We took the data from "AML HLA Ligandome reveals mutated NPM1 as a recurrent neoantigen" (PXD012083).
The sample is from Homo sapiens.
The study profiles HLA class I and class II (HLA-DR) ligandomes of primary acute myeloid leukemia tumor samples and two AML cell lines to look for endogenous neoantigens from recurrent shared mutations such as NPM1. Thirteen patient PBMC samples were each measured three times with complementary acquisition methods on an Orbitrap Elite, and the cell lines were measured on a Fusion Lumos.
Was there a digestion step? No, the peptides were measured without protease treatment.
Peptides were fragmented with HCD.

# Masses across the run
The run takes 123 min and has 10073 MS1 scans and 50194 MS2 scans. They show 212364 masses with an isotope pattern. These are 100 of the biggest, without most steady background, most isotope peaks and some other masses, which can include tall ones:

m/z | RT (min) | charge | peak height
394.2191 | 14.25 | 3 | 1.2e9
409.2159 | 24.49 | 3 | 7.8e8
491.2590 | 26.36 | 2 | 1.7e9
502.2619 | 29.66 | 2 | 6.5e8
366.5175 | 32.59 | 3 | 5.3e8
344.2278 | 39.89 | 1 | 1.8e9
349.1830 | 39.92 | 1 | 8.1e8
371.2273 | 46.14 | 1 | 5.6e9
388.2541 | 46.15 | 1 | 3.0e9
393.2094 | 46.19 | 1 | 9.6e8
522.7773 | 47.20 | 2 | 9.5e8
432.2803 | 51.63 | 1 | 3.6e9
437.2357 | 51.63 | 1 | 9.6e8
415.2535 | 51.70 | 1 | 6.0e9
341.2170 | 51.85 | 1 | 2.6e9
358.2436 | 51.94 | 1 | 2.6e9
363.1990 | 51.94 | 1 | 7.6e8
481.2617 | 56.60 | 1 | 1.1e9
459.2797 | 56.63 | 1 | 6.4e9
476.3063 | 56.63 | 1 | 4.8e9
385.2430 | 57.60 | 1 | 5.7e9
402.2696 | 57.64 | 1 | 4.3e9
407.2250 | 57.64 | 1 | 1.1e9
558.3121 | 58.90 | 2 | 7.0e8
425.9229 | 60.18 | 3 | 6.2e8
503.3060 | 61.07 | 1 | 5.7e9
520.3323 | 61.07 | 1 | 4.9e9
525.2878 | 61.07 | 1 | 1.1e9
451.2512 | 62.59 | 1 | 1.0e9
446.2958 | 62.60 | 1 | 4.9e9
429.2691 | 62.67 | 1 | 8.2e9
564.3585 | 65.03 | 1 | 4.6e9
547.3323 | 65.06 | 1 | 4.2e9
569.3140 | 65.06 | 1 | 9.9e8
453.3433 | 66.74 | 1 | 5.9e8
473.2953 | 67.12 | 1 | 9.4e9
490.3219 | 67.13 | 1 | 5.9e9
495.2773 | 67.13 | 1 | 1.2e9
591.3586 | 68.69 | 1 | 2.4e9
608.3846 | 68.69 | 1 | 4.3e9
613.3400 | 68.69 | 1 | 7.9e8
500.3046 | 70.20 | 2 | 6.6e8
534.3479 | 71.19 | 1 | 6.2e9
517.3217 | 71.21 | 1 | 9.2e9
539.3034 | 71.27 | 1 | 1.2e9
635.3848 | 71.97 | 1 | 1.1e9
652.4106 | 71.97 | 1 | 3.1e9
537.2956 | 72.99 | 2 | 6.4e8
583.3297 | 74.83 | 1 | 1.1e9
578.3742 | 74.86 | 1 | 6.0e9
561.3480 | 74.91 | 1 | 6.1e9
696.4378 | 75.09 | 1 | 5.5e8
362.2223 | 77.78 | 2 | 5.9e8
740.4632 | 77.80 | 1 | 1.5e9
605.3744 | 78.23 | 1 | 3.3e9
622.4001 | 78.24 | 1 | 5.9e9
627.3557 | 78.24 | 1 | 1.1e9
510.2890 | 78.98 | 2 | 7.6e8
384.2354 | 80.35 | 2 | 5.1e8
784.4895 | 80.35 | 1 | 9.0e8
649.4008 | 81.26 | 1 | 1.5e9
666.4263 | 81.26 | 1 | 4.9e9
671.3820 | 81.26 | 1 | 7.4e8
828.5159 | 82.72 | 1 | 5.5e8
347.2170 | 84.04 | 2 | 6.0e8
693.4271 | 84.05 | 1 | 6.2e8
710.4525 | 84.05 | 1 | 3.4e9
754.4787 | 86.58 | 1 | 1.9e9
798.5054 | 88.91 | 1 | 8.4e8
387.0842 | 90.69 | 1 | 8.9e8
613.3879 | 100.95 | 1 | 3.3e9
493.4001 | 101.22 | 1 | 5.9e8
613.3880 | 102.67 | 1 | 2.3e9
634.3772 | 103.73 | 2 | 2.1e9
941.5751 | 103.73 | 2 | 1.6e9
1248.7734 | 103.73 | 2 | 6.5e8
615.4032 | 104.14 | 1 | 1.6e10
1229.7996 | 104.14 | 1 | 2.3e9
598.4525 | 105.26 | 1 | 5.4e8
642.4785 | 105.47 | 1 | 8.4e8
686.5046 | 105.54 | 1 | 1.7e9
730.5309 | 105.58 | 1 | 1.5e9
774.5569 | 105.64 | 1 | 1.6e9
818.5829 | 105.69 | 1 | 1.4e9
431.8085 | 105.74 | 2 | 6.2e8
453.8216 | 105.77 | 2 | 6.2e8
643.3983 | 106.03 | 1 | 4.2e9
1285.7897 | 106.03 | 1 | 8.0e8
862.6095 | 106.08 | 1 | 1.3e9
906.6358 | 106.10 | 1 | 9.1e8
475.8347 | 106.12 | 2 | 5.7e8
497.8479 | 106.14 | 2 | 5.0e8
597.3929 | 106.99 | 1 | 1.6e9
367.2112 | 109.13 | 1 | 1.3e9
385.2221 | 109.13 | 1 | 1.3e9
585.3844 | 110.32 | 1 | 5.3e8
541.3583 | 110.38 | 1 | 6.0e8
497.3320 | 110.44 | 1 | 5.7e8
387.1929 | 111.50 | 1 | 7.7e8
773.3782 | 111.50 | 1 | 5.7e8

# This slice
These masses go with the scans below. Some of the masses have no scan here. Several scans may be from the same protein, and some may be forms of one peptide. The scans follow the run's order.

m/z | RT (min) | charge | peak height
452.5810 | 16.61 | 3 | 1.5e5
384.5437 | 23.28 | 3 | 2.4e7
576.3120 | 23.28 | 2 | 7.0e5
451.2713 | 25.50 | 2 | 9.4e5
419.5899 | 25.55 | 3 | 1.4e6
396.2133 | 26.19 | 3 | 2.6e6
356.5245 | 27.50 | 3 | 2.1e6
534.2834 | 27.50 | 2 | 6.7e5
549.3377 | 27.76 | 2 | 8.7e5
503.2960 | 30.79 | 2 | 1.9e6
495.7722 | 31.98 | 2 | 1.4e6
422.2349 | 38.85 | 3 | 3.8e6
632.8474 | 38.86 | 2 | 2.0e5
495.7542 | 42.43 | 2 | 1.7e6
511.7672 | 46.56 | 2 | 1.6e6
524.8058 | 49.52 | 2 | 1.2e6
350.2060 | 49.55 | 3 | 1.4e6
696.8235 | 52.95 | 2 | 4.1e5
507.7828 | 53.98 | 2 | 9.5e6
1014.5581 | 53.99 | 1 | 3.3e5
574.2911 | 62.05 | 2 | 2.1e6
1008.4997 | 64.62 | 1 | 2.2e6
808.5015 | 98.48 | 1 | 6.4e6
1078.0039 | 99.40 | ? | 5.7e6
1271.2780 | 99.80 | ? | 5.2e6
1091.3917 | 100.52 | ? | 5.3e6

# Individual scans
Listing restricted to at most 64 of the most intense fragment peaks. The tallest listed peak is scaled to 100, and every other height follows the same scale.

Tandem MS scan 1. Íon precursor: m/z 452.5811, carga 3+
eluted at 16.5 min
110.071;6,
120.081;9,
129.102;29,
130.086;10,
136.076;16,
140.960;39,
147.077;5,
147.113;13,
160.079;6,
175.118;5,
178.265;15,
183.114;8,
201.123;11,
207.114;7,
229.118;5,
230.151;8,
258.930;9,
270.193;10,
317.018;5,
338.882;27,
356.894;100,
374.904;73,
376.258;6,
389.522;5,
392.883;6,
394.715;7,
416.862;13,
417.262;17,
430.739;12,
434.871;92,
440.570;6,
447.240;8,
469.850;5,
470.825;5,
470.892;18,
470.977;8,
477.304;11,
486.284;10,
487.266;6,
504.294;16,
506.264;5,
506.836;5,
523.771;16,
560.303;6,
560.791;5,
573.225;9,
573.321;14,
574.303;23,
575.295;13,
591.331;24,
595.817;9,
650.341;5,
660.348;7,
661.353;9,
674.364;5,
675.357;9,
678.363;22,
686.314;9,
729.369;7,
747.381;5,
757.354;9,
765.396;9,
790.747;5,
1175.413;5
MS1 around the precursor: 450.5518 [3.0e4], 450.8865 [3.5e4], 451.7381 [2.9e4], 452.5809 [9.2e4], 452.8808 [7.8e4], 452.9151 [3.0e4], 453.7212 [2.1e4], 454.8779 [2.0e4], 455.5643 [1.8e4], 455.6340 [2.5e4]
Proposed sequence: RLFSSSSNTTKK
Assignment confidence: confident, 99%
Protein: C-Jun-amino-terminal kinase-interacting protein 4 (SPAG9, O60271)
Interpreted peaks:
immonium F	120.081
y1-H2O	129.102
y1-NH3	130.086
y1	147.113
y4-H2O++	230.151
b2	270.193
y3	376.258
b3	417.262
y4	477.304
b4-H2O	486.284
b4-NH3	487.266
b4	504.294
b5-H2O	573.321
b5-NH3	574.303
b5	591.331
b6-H2O	660.348
y6-NH3	661.353
b6	678.363
b7-H2O	747.381
b7	765.396

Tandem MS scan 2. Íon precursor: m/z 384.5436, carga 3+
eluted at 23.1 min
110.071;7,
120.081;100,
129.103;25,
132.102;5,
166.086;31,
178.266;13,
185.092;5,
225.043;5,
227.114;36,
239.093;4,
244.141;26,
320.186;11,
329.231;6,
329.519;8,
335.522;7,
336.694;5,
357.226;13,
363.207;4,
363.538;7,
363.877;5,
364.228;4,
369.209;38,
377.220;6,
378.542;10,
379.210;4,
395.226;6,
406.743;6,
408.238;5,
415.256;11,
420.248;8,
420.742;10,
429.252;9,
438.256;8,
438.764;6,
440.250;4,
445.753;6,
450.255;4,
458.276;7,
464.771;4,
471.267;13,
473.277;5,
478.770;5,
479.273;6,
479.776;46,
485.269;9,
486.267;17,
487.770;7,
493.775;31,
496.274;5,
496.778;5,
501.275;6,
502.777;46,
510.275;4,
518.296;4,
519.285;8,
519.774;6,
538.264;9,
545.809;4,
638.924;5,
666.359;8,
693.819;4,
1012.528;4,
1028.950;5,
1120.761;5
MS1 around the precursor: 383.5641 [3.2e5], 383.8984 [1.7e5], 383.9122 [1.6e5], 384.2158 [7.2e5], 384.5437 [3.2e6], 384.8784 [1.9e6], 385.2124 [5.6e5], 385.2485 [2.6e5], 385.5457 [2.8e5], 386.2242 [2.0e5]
Proposed sequence: SRLEKRSEF
Assignment confidence: confident, 99%
Protein: ATP synthase mitochondrial F1 complex assembly factor 1 (ATPAF1, Q5TC12)
Interpreted peaks:
immonium F	120.081
y1	166.086
b2-NH3	227.114
b2	244.141
a3	329.231
b3	357.226
b6-NH3++	377.220
prec-H2O+++	378.542
b7-H2O++	420.248
b7-NH3++	420.742
b7++	429.252
a4	458.276
b4	486.267
b8++	493.775
y4	538.264
y5	666.359

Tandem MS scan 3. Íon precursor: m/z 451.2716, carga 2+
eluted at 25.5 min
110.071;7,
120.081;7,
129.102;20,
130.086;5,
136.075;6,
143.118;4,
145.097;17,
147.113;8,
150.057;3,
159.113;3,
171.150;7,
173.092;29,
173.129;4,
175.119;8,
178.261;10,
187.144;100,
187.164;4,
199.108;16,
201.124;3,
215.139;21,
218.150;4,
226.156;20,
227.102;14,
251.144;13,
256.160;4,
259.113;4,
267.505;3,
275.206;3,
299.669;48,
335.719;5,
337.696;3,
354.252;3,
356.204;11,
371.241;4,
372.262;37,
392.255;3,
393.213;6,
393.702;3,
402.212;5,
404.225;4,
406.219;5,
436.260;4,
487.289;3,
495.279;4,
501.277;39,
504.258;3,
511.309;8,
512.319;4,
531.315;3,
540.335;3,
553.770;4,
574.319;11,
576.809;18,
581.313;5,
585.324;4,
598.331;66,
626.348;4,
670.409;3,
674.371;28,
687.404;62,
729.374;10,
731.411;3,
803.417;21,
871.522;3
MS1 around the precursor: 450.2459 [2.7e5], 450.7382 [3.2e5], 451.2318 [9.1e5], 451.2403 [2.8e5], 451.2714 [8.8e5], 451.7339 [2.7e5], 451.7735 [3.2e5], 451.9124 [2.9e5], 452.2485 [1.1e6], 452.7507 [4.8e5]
Proposed sequence: TILSDPKK
Assignment confidence: confident, 99%
Protein: DnaJ homolog subfamily C member 7 (DNAJC7, Q99615)
Interpreted peaks:
y1-H2O	129.102
y1-NH3	130.086
y1	147.113
a2	187.144
b2	215.139
y2	275.206
y3-H2O	354.252
y3	372.262
y4	487.289
y5	574.319
y6	687.404

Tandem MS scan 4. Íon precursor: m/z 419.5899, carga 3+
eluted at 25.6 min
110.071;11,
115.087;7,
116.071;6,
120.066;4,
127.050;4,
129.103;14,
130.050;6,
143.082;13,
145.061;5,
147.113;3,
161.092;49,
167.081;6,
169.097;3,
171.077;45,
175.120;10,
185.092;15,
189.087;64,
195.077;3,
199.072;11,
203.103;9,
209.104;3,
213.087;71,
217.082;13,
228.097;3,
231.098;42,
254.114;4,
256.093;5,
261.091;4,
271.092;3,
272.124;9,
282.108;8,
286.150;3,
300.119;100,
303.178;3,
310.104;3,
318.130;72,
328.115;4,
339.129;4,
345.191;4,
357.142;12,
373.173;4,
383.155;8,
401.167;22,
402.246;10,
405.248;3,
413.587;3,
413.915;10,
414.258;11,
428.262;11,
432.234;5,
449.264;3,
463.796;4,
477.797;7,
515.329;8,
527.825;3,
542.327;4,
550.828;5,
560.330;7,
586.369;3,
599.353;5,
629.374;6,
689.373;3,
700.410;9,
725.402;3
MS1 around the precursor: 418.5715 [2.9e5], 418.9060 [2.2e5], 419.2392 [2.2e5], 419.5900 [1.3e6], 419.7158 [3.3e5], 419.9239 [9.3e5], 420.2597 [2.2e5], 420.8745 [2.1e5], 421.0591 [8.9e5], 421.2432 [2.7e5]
Proposed sequence: RIRTGSALVQR
Assignment confidence: fairly confident, 90%
Protein: Protein PML (PML, P29590)
Interpreted peaks:
y1	175.120
y2-NH3	286.150
y2	303.178
y3	402.246
prec-H2O+++	413.587
prec-NH3+++	413.915
b8++	428.262
b9++	477.797
y4	515.329
y10++	550.828
y5	586.369
b7-NH3	725.402

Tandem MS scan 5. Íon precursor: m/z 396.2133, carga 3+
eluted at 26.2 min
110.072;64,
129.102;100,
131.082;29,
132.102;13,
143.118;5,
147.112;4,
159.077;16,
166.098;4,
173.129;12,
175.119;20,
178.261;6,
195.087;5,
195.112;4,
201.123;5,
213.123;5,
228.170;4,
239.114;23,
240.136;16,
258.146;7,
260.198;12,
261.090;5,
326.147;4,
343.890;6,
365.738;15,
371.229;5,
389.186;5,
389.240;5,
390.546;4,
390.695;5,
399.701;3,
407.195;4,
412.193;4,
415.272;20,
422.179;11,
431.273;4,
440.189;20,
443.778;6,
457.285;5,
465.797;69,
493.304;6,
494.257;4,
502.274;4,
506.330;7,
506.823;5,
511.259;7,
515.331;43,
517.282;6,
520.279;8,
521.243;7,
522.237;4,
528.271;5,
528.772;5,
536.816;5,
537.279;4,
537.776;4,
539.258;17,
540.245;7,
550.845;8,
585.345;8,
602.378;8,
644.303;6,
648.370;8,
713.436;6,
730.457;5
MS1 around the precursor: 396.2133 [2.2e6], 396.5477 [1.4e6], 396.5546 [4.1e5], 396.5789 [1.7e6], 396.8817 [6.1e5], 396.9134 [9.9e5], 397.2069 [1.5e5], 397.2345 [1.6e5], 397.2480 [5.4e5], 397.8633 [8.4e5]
Proposed sequence: HTSNVKMEKL
Assignment confidence: confident, 99%
Protein: Pericentrin (PCNT, O95613)
Interpreted peaks:
immonium H	110.072
y1	132.102
b2	239.114
y2	260.198
b3	326.147
y3-H2O	371.229
int. KME	389.186
y3	389.240
b7-H2O++	390.695
b7++	399.701
a4	412.193
b4-H2O	422.179
b4	440.189
y4-H2O	502.274
a5	511.259
int. KMEK	517.282
y4	520.279
b5-H2O	521.243
b5-NH3	522.237
b9++	528.271
b9++ isotope	528.772
b5	539.258
y5	648.370

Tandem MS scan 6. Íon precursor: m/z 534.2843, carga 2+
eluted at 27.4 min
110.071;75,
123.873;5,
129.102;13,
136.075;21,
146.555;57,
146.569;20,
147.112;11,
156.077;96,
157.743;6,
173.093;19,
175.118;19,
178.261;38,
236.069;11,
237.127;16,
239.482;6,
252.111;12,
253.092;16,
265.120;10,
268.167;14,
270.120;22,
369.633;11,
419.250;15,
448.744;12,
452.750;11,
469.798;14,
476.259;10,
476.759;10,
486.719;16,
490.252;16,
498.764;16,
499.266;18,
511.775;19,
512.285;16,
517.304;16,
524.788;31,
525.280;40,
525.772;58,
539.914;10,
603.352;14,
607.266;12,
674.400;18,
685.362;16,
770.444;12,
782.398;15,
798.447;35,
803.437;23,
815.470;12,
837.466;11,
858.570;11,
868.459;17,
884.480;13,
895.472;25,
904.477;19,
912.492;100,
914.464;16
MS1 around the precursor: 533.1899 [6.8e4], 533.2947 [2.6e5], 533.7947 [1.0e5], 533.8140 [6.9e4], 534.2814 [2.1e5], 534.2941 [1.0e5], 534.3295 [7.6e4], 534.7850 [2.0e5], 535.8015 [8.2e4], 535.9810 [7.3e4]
Proposed sequence: ATLDRQLNH
Assignment confidence: confident, 99%
Protein: E3 SUMO-protein ligase NSE2 (NSMCE2, Q96MF7)
Interpreted peaks:
immonium H	110.071
y1	156.077
b2	173.093
y2-H2O	252.111
y2-NH3	253.092
b3-H2O	268.167
y2	270.120
y8-NH3++	490.252
y8++	498.764
y8++ isotope	499.266
prec-H2O++	525.280
prec-NH3++	525.772
b6	685.362
y6	782.398
b7	798.447
y7	895.472
b8	912.492

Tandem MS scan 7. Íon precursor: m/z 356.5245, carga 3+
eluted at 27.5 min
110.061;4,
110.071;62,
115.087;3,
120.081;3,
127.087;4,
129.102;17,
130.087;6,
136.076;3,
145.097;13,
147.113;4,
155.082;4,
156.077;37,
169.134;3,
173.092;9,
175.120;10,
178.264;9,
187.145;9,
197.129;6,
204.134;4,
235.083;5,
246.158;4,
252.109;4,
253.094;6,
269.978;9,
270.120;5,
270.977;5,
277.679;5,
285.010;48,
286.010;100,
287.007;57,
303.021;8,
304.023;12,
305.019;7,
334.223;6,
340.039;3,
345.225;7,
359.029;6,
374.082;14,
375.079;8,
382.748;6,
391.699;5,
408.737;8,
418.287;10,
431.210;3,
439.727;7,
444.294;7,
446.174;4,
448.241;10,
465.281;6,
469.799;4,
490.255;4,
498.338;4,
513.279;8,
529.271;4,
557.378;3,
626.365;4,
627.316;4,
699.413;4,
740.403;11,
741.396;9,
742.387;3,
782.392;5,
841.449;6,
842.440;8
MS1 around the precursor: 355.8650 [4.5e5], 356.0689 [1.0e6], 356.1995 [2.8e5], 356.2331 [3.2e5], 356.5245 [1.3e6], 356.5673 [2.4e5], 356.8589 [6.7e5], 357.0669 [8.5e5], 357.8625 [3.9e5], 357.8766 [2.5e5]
Same neutral mass as scan 6, in a different charge state and at about the same time. Shared peaks include scan 6's b2, y1, y2 and y6.
Proposed sequence: ATLDRQLNH
Assignment confidence: confident, 99%
Protein: E3 SUMO-protein ligase NSE2 (NSMCE2, Q96MF7)
Interpreted peaks:
immonium H	110.071
a2	145.097
b2-H2O	155.082
y1	156.077
b2	173.092
y2-H2O	252.109
y2-NH3	253.094
y2	270.120
y6++	391.699
y7-NH3++	439.727
y7++	448.241
y8-NH3++	490.255
int. LDRQ	513.279
y6	782.392

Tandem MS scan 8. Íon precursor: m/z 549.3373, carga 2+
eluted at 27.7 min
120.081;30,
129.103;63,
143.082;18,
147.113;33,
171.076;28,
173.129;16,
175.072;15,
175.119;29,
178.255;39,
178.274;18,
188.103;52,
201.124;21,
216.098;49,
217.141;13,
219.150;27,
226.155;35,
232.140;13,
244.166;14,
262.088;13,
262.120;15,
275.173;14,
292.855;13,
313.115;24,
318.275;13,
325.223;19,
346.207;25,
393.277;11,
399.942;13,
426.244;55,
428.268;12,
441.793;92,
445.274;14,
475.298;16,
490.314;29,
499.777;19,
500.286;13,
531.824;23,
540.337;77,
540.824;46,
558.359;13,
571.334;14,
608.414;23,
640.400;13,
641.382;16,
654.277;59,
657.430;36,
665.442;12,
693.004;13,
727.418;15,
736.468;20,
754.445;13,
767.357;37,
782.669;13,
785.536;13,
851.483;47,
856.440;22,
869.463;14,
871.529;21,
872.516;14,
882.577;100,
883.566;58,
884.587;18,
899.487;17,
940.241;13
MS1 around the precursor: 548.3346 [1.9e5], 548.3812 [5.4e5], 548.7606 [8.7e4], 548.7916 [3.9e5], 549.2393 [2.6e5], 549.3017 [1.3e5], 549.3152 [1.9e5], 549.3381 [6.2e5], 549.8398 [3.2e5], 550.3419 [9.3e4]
Proposed sequence: NTPKVIVAQK
Assignment confidence: confident, 99%
Protein: Pre-mRNA-splicing factor CWC22 homolog (CWC22, Q9HCG8)
Interpreted peaks:
y1-H2O	129.103
y1	147.113
a2	188.103
b2	216.098
y2	275.173
int. PKV	325.223
y3	346.207
y8++	441.793
y4	445.274
prec-H2O++	540.337
prec-NH3++	540.824
y5	558.359
int. PKVIVA	608.414
y6-NH3	640.400
y6	657.430
y7	785.536
y8	882.577

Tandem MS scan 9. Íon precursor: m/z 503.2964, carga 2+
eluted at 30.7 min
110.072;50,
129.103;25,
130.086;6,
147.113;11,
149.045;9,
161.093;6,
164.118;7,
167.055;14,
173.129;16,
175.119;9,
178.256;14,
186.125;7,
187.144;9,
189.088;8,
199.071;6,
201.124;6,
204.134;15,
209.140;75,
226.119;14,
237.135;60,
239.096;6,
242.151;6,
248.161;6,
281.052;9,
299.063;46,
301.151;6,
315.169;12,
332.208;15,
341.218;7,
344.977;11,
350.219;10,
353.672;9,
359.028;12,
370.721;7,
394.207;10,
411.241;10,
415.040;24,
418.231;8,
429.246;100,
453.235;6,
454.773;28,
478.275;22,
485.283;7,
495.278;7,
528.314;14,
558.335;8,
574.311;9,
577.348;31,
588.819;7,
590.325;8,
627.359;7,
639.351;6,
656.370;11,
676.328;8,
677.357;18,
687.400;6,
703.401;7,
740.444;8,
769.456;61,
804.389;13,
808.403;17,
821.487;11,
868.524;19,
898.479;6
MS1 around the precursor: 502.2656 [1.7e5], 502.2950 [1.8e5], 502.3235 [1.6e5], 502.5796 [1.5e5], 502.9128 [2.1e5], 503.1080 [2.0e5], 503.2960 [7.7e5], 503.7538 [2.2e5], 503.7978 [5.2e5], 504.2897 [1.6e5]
Proposed sequence: HVIQVPQGK
Assignment confidence: confident, 99%
Protein: PHD finger protein 10 (PHF10, Q8WUB8)
Interpreted peaks:
immonium H	110.072
y1-H2O	129.103
y1-NH3	130.086
y1	147.113
y2-H2O	186.125
y2	204.134
a2	209.140
int. PQ	226.119
b2	237.135
int. IQ	242.151
y3-NH3	315.169
b3-H2O	332.208
int. VIQ	341.218
b3	350.219
y4	429.246
b4	478.275
y5	528.314
b5	577.348
y6-NH3	639.351
y6	656.370
y7	769.456
y8	868.524

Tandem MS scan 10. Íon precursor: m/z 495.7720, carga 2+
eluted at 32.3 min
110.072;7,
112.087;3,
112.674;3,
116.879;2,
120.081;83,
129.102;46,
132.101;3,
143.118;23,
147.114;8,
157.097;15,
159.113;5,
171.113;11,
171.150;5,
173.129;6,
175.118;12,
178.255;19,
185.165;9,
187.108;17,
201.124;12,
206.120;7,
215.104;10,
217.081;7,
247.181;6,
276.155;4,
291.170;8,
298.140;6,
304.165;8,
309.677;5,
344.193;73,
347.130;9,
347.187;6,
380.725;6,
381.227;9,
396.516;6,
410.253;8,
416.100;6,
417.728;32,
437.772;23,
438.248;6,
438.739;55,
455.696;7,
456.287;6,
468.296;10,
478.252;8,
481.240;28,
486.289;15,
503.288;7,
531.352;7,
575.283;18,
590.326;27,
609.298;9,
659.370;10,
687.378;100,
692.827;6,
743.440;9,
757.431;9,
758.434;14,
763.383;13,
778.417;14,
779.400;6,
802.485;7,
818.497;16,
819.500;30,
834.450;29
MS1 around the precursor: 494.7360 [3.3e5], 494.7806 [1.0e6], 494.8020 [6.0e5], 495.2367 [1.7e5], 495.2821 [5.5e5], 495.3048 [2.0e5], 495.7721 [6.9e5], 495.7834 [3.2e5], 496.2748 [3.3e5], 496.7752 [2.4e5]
Proposed sequence: GVFPSKAER
Assignment confidence: confident, 99%
Protein: Pericentrin (PCNT, O95613)
Interpreted peaks:
immonium R-NH3	112.087
immonium F	120.081
a2	129.102
b2	157.097
y1	175.118
b3	304.165
b7++	344.193
y7++	417.728
y4	503.288
y5	590.326
b7	687.378
y7	834.450

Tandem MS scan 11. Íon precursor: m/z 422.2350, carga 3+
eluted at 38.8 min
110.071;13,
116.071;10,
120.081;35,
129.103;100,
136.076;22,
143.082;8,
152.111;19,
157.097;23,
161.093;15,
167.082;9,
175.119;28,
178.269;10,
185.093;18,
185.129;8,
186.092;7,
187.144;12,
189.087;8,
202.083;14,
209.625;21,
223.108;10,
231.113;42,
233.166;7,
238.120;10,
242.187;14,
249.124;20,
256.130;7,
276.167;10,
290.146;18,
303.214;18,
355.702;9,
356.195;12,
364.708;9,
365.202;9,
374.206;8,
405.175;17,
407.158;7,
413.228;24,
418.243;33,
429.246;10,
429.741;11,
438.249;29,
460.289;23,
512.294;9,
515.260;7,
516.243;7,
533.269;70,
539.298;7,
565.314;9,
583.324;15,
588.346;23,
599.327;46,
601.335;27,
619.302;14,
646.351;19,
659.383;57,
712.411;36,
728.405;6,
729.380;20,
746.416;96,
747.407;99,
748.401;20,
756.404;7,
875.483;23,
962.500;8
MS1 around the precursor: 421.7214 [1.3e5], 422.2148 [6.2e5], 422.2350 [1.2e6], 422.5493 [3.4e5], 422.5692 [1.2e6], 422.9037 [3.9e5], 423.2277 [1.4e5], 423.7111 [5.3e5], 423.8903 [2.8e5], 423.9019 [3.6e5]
Proposed sequence: EFIKTIDDRK
Assignment confidence: fairly confident, 95%
Protein: GTPase-activating protein and VPS9 domain-containing protein 1 (GAPVD1, Q14C86)
Interpreted peaks:
immonium F	120.081
y1-H2O	129.103
y2++	152.111
y3++	209.625
a2	249.124
y2	303.214
y6-H2O++	365.202
y6++	374.206
y3	418.243
y7-H2O++	429.246
y7-NH3++	429.741
y7++	438.249
y4-H2O	515.260
y4-NH3	516.243
y4	533.269
b5-H2O	601.335
y5	646.351
y6-H2O	729.380
y6	747.407
y7	875.483
b8	962.500

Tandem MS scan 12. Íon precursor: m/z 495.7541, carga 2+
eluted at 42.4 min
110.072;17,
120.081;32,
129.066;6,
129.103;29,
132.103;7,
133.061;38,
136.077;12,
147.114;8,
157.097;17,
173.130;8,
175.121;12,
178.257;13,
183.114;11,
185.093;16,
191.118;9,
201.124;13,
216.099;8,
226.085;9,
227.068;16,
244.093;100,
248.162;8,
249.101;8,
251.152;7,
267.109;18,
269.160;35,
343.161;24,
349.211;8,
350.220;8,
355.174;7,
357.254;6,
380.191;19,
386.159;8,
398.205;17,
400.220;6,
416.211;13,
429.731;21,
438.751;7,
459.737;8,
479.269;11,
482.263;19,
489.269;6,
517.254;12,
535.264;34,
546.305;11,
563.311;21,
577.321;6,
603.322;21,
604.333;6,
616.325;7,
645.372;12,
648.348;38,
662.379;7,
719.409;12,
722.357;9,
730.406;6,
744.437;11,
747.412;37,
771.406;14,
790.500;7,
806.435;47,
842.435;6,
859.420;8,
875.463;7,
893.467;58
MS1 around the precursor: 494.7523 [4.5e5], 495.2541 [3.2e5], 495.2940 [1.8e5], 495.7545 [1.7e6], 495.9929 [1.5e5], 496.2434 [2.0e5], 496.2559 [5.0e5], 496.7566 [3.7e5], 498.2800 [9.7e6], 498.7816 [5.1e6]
Proposed sequence: DQVLHEHI
Assignment confidence: confident, 99%
Protein: GTPase-activating protein and VPS9 domain-containing protein 1 (GAPVD1, Q14C86)
Interpreted peaks:
immonium H	110.072
y1	132.103
a2	216.099
b2-H2O	226.085
b2-NH3	227.068
b2	244.093
y2-H2O	251.152
y2	269.160
b3	343.161
int. VLH	350.220
y3-H2O	380.191
y3	398.205
y7-NH3++	429.731
y4-H2O	517.254
y4	535.264
y5	648.348
b6	722.357
y6	747.412
b7	859.420
y7	875.463

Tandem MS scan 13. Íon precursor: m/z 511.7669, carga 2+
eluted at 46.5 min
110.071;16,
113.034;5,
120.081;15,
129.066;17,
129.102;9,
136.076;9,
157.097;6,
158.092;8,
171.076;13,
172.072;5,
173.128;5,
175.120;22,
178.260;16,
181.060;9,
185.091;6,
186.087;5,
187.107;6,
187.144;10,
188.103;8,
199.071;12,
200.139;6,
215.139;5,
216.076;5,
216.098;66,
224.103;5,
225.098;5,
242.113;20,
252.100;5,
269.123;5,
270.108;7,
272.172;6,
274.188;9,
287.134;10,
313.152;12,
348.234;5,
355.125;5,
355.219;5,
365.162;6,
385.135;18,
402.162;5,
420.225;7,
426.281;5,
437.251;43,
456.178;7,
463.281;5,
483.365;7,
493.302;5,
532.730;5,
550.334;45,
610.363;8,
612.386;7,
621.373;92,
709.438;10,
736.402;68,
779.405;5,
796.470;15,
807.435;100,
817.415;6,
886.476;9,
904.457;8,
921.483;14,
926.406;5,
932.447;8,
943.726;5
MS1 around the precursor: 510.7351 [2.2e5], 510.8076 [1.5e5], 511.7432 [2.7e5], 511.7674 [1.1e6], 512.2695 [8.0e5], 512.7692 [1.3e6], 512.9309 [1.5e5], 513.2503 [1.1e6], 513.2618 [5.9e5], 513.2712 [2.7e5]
Proposed sequence: TNADALYVR
Assignment confidence: confident, 99%
Protein: DnaJ homolog subfamily C member 7 (DNAJC7, Q99615)
Interpreted peaks:
immonium Y	136.076
y1-NH3	158.092
y1	175.120
int. NA	186.087
a2	188.103
b2-NH3	199.071
b2	216.098
b3-H2O	269.123
b3-NH3	270.108
y2	274.188
b3	287.134
b4-NH3	385.135
b4	402.162
y3-NH3	420.225
y3	437.251
b5-NH3	456.178
y4	550.334
y5	621.373
y6	736.402
y7	807.435
y8-NH3	904.457
y8	921.483

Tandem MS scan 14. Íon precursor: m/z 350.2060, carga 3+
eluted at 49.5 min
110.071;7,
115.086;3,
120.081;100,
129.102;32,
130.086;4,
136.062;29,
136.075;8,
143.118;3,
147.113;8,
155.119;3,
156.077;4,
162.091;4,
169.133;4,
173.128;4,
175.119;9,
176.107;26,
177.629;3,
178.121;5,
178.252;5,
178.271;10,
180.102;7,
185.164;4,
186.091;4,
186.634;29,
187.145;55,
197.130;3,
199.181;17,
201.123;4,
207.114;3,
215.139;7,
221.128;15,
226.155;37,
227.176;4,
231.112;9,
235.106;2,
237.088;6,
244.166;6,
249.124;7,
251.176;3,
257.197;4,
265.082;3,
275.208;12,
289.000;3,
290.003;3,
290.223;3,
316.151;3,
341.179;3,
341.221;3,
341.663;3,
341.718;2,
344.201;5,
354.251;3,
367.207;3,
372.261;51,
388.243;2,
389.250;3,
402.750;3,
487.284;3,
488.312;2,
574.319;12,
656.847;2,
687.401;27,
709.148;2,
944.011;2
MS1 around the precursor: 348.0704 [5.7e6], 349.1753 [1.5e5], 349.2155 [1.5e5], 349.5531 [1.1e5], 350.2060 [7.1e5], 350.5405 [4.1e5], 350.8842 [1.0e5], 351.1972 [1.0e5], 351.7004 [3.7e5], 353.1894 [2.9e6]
Compared with scan 3, this peptide measures about 147.07 Da heavier. Recurring here: scan 3's y1, y2, y3, y4, y5 and y6.
Proposed sequence: FTILSDPKK
Assignment confidence: confident, 99%
Protein: DnaJ homolog subfamily C member 7 (DNAJC7, Q99615)
Interpreted peaks:
immonium F	120.081
y1-H2O	129.102
y1-NH3	130.086
y1	147.113
int. LS-CO	173.128
y3-NH3++	178.121
y3++	186.634
int. TI-CO	187.145
int. TI-H2O	197.130
int. IL-CO	199.181
int. LS	201.123
int. TI	215.139
a2	221.128
int. PK	226.155
int. IL	227.176
b2-H2O	231.112
b2	249.124
y2-H2O	257.197
y2	275.208
int. LSD	316.151
y6++	344.201
y3-H2O	354.251
y3	372.261
y4	487.284
y5	574.319
y6	687.401

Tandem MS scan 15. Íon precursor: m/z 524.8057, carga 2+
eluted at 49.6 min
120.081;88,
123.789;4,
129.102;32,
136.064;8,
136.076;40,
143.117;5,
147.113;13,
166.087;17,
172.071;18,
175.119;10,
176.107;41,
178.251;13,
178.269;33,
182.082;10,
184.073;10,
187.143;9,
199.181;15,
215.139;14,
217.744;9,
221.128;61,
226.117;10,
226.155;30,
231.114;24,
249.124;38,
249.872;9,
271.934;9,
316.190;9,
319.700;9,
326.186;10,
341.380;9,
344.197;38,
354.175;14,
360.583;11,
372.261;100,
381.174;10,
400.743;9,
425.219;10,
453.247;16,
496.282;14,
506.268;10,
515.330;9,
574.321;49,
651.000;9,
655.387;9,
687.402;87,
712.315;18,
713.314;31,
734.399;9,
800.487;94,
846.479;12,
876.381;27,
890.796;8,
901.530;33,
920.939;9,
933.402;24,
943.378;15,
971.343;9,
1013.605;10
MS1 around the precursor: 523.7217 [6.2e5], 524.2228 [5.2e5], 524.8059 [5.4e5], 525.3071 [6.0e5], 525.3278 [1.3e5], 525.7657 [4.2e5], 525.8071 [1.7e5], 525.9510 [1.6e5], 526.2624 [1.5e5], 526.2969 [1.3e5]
Same neutral mass as scan 14, in a different charge state and at about the same time. Recurring here: scan 14's b2, y1, y3, y5 and y6.
Proposed sequence: FTILSDPKK
Assignment confidence: confident, 99%
Protein: DnaJ homolog subfamily C member 7 (DNAJC7, Q99615)
Interpreted peaks:
immonium F	120.081
y1-H2O	129.102
y1	147.113
int. TI-CO	187.143
int. TI	215.139
a2	221.128
int. PK	226.155
b2-H2O	231.114
b2	249.124
b3-H2O	344.197
y3	372.261
y7++	400.743
y5	574.321
y6	687.402
y7	800.487
y8	901.530

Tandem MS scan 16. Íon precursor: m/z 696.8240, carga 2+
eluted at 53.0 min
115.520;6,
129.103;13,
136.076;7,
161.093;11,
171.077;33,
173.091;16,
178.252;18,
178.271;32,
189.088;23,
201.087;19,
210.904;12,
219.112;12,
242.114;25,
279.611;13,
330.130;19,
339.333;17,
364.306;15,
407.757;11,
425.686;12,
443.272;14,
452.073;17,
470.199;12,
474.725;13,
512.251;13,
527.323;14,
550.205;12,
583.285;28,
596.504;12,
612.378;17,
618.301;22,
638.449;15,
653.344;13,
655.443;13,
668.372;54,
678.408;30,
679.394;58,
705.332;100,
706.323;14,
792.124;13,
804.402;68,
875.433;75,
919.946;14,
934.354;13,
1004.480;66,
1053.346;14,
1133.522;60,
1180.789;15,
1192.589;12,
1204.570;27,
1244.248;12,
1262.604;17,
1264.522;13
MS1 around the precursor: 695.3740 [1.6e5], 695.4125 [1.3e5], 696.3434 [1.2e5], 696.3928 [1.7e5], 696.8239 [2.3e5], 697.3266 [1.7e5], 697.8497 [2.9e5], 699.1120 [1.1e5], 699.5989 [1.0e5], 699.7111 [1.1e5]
Proposed sequence: TSAEEAVSWQER
Assignment confidence: confident, 99%
Protein: DNA-directed DNA/RNA polymerase mu (POLM, Q9NP87)
Interpreted peaks:
a2	161.093
b2-H2O	171.077
int. AE-CO	173.091
b2	189.088
int. AE	201.087
b3-H2O	242.114
int. AEE	330.130
y4	618.301
y5	705.332
y6	804.402
y7	875.433
y8	1004.480
y9	1133.522
y10	1204.570

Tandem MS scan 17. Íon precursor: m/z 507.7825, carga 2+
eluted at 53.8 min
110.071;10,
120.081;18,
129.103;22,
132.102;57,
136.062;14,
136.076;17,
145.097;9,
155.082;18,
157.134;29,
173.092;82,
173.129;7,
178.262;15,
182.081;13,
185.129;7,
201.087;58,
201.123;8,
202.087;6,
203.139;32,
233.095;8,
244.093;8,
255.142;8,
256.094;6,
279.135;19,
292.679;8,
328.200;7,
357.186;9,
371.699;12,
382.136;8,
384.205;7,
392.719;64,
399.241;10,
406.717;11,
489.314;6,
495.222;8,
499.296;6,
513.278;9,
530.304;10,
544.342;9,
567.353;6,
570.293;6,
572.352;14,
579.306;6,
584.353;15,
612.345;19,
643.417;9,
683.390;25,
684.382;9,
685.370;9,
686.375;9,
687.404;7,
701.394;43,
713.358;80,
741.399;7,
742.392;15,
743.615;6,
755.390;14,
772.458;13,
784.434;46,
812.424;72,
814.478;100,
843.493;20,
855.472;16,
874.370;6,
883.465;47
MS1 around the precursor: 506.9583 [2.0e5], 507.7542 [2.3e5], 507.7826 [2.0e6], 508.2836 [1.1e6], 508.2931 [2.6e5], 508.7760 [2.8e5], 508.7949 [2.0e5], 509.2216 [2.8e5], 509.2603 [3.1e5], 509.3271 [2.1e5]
Proposed sequence: AELERNVAL
Assignment confidence: confident, 99%
Protein: Pericentrin (PCNT, O95613)
Interpreted peaks:
y1	132.102
a2	173.092
y2-H2O	185.129
b2	201.087
y2	203.139
b6++	357.186
b7++	406.717
int. LERN	513.278
y5	572.352
y6-H2O	683.390
y6	701.394
b6	713.358
a7	784.434
b7	812.424
y7	814.478
a8	855.472
b8	883.465

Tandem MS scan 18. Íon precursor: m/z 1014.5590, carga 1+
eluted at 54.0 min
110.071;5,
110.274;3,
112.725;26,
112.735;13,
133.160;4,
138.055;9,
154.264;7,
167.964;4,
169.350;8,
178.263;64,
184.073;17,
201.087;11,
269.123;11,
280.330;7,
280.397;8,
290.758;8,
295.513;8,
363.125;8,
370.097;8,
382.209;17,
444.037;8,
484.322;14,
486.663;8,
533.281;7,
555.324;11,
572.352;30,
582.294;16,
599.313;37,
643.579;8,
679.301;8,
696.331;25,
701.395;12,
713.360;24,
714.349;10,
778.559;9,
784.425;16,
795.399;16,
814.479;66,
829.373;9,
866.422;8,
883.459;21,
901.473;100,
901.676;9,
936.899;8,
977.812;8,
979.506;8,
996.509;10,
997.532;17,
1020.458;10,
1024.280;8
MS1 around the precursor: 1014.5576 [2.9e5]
The same neutral mass as scan 17, at another charge and at about the same time. Recurring here: that scan's b2, b6, b8, y5, y6 and y7.
Proposed sequence: AELERNVAL
Assignment confidence: confident, 99%
Protein: Pericentrin (PCNT, O95613)
Interpreted peaks:
b2	201.087
y5-NH3	555.324
y5	572.352
b5-NH3	582.294
b5	599.313
b6-NH3	696.331
y6	701.395
b6	713.360
b7-NH3	795.399
y7	814.479
b8	883.459
prec-NH3	997.532

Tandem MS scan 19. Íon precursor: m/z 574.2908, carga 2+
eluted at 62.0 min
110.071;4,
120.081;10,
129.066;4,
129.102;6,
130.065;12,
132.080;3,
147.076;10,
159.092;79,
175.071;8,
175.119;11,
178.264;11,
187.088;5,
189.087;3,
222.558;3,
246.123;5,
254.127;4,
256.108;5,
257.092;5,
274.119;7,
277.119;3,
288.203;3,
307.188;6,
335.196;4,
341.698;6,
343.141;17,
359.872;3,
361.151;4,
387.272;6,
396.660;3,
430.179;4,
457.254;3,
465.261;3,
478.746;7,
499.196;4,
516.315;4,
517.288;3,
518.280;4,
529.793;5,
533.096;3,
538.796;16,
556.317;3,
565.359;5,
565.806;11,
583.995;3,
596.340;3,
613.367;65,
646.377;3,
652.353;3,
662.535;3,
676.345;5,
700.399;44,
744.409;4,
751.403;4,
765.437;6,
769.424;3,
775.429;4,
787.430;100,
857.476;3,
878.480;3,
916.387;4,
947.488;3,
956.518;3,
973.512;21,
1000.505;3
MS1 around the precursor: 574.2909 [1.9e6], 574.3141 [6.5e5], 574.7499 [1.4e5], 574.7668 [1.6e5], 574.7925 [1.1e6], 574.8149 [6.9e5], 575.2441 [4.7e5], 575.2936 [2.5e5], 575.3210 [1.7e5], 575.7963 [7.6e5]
Proposed sequence: SSWSSPEVLR
Assignment confidence: confident, 99%
Protein: Pericentrin (PCNT, O95613)
Interpreted peaks:
a2	147.076
immonium W	159.092
b2	175.071
y1	175.119
int. SW-CO	246.123
int. SW-H2O	256.108
int. SW	274.119
y2	288.203
y5++	307.188
y6-H2O++	341.698
b3-H2O	343.141
b3	361.151
y3	387.272
y8-NH3++	478.746
y4	516.315
y5-NH3	596.340
y5	613.367
y6	700.399
y7-H2O	769.424
y7	787.430
y8	973.512

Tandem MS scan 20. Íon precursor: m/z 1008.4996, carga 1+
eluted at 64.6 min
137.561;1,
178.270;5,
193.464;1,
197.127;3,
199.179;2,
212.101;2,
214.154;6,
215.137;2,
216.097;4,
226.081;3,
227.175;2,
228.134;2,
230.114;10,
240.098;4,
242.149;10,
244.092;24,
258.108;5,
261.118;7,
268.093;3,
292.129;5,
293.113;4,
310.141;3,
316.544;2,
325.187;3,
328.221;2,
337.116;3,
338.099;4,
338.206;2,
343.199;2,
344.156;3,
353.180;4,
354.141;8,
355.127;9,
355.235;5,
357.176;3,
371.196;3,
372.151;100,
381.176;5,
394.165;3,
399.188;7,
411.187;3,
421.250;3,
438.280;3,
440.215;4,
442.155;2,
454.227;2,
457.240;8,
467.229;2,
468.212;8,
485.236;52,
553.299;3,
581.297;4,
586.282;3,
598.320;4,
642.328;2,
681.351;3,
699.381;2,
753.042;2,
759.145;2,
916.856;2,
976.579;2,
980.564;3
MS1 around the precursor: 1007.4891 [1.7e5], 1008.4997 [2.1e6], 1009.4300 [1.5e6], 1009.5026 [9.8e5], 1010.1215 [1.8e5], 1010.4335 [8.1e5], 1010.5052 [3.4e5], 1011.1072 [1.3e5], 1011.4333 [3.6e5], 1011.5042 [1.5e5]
Proposed sequence: NEQLITQY
Assignment confidence: leaning, 65%
Lower-ranked matches: NEQLLTQY (doubtful, 35%)
The I/L forms fit the peaks equally well.
Protein: C-Jun-amino-terminal kinase-interacting protein 4 (SPAG9, O60271) (or a close relative)
Interpreted peaks under the best match:
int. IT-H2O	197.127
int. LI-CO	199.179
int. TQ-H2O	212.101
int. QL-CO	214.154
int. IT	215.137
a2	216.097
int. LI	227.175
int. TQ	230.114
int. EQ-H2O	240.098
int. QL	242.149
b2	244.092
int. EQ	258.108
y2-H2O	292.129
y2	310.141
int. ITQ-H2O	325.187
int. LIT	328.221
int. ITQ	343.199
a3	344.156
int. QLI	355.235
b3	372.151
y3	411.187
a4	457.240
b4-H2O	467.229
b4-NH3	468.212
b4	485.236
b5-NH3	581.297
b5	598.320
b6-H2O	681.351

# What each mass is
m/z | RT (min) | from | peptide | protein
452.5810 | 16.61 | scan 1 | RLFSSSSNTTKK | SPAG9
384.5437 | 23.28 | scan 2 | SRLEKRSEF | ATPAF1
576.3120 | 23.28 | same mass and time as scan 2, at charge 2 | SRLEKRSEF | ATPAF1
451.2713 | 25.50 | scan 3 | TILSDPKK | DNAJC7
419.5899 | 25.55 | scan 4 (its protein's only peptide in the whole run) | RIRTGSALVQR | PML (rests on one peptide)
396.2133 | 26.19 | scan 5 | HTSNVKMEKL | PCNT
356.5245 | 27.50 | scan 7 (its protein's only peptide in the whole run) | ATLDRQLNH | NSMCE2 (rests on one peptide)
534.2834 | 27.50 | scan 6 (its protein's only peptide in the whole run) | ATLDRQLNH | NSMCE2 (rests on one peptide)
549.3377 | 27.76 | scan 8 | NTPKVIVAQK | CWC22
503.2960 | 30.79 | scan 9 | HVIQVPQGK | PHF10
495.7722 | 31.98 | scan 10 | GVFPSKAER | PCNT
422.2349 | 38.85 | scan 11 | EFIKTIDDRK | GAPVD1
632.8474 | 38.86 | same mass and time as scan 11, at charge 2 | EFIKTIDDRK | GAPVD1
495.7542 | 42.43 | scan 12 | DQVLHEHI | GAPVD1
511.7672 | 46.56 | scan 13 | TNADALYVR | DNAJC7
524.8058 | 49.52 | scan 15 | FTILSDPKK | DNAJC7
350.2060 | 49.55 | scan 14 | FTILSDPKK | DNAJC7
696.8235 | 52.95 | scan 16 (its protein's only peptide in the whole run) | TSAEEAVSWQER | POLM (rests on one peptide)
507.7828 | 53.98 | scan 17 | AELERNVAL | PCNT
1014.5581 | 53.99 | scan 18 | AELERNVAL | PCNT
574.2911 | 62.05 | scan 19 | SSWSSPEVLR | PCNT
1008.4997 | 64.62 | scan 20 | NEQLITQY (I or L uncertain) | SPAG9 (or a close relative)
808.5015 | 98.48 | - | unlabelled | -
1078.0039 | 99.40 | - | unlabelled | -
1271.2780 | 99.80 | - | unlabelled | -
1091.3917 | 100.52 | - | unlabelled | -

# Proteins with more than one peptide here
- Scans 1 and 20: 2 peptides of C-Jun-amino-terminal kinase-interacting protein 4 (SPAG9, O60271). These scans cover residues 82-89 and 558-569 of its 1321 residues. 1 of the peptides could also come from a close relative.
- Scans 3, 13, 14 and 15: 3 peptides of DnaJ homolog subfamily C member 7 (DNAJC7, Q99615). These scans cover residues 208-216 and 435-443 of its 494 residues.
- Scans 5, 10, 17, 18 and 19: 4 peptides of Pericentrin (PCNT, O95613). These scans cover residues 1836-1844, 2222-2231, 3126-3135 and 3178-3186 of its 3336 residues.
- Scans 11 and 12: 2 peptides of GTPase-activating protein and VPS9 domain-containing protein 1 (GAPVD1, Q14C86). These scans cover residues 1341-1348 and 1469-1478 of its 1478 residues.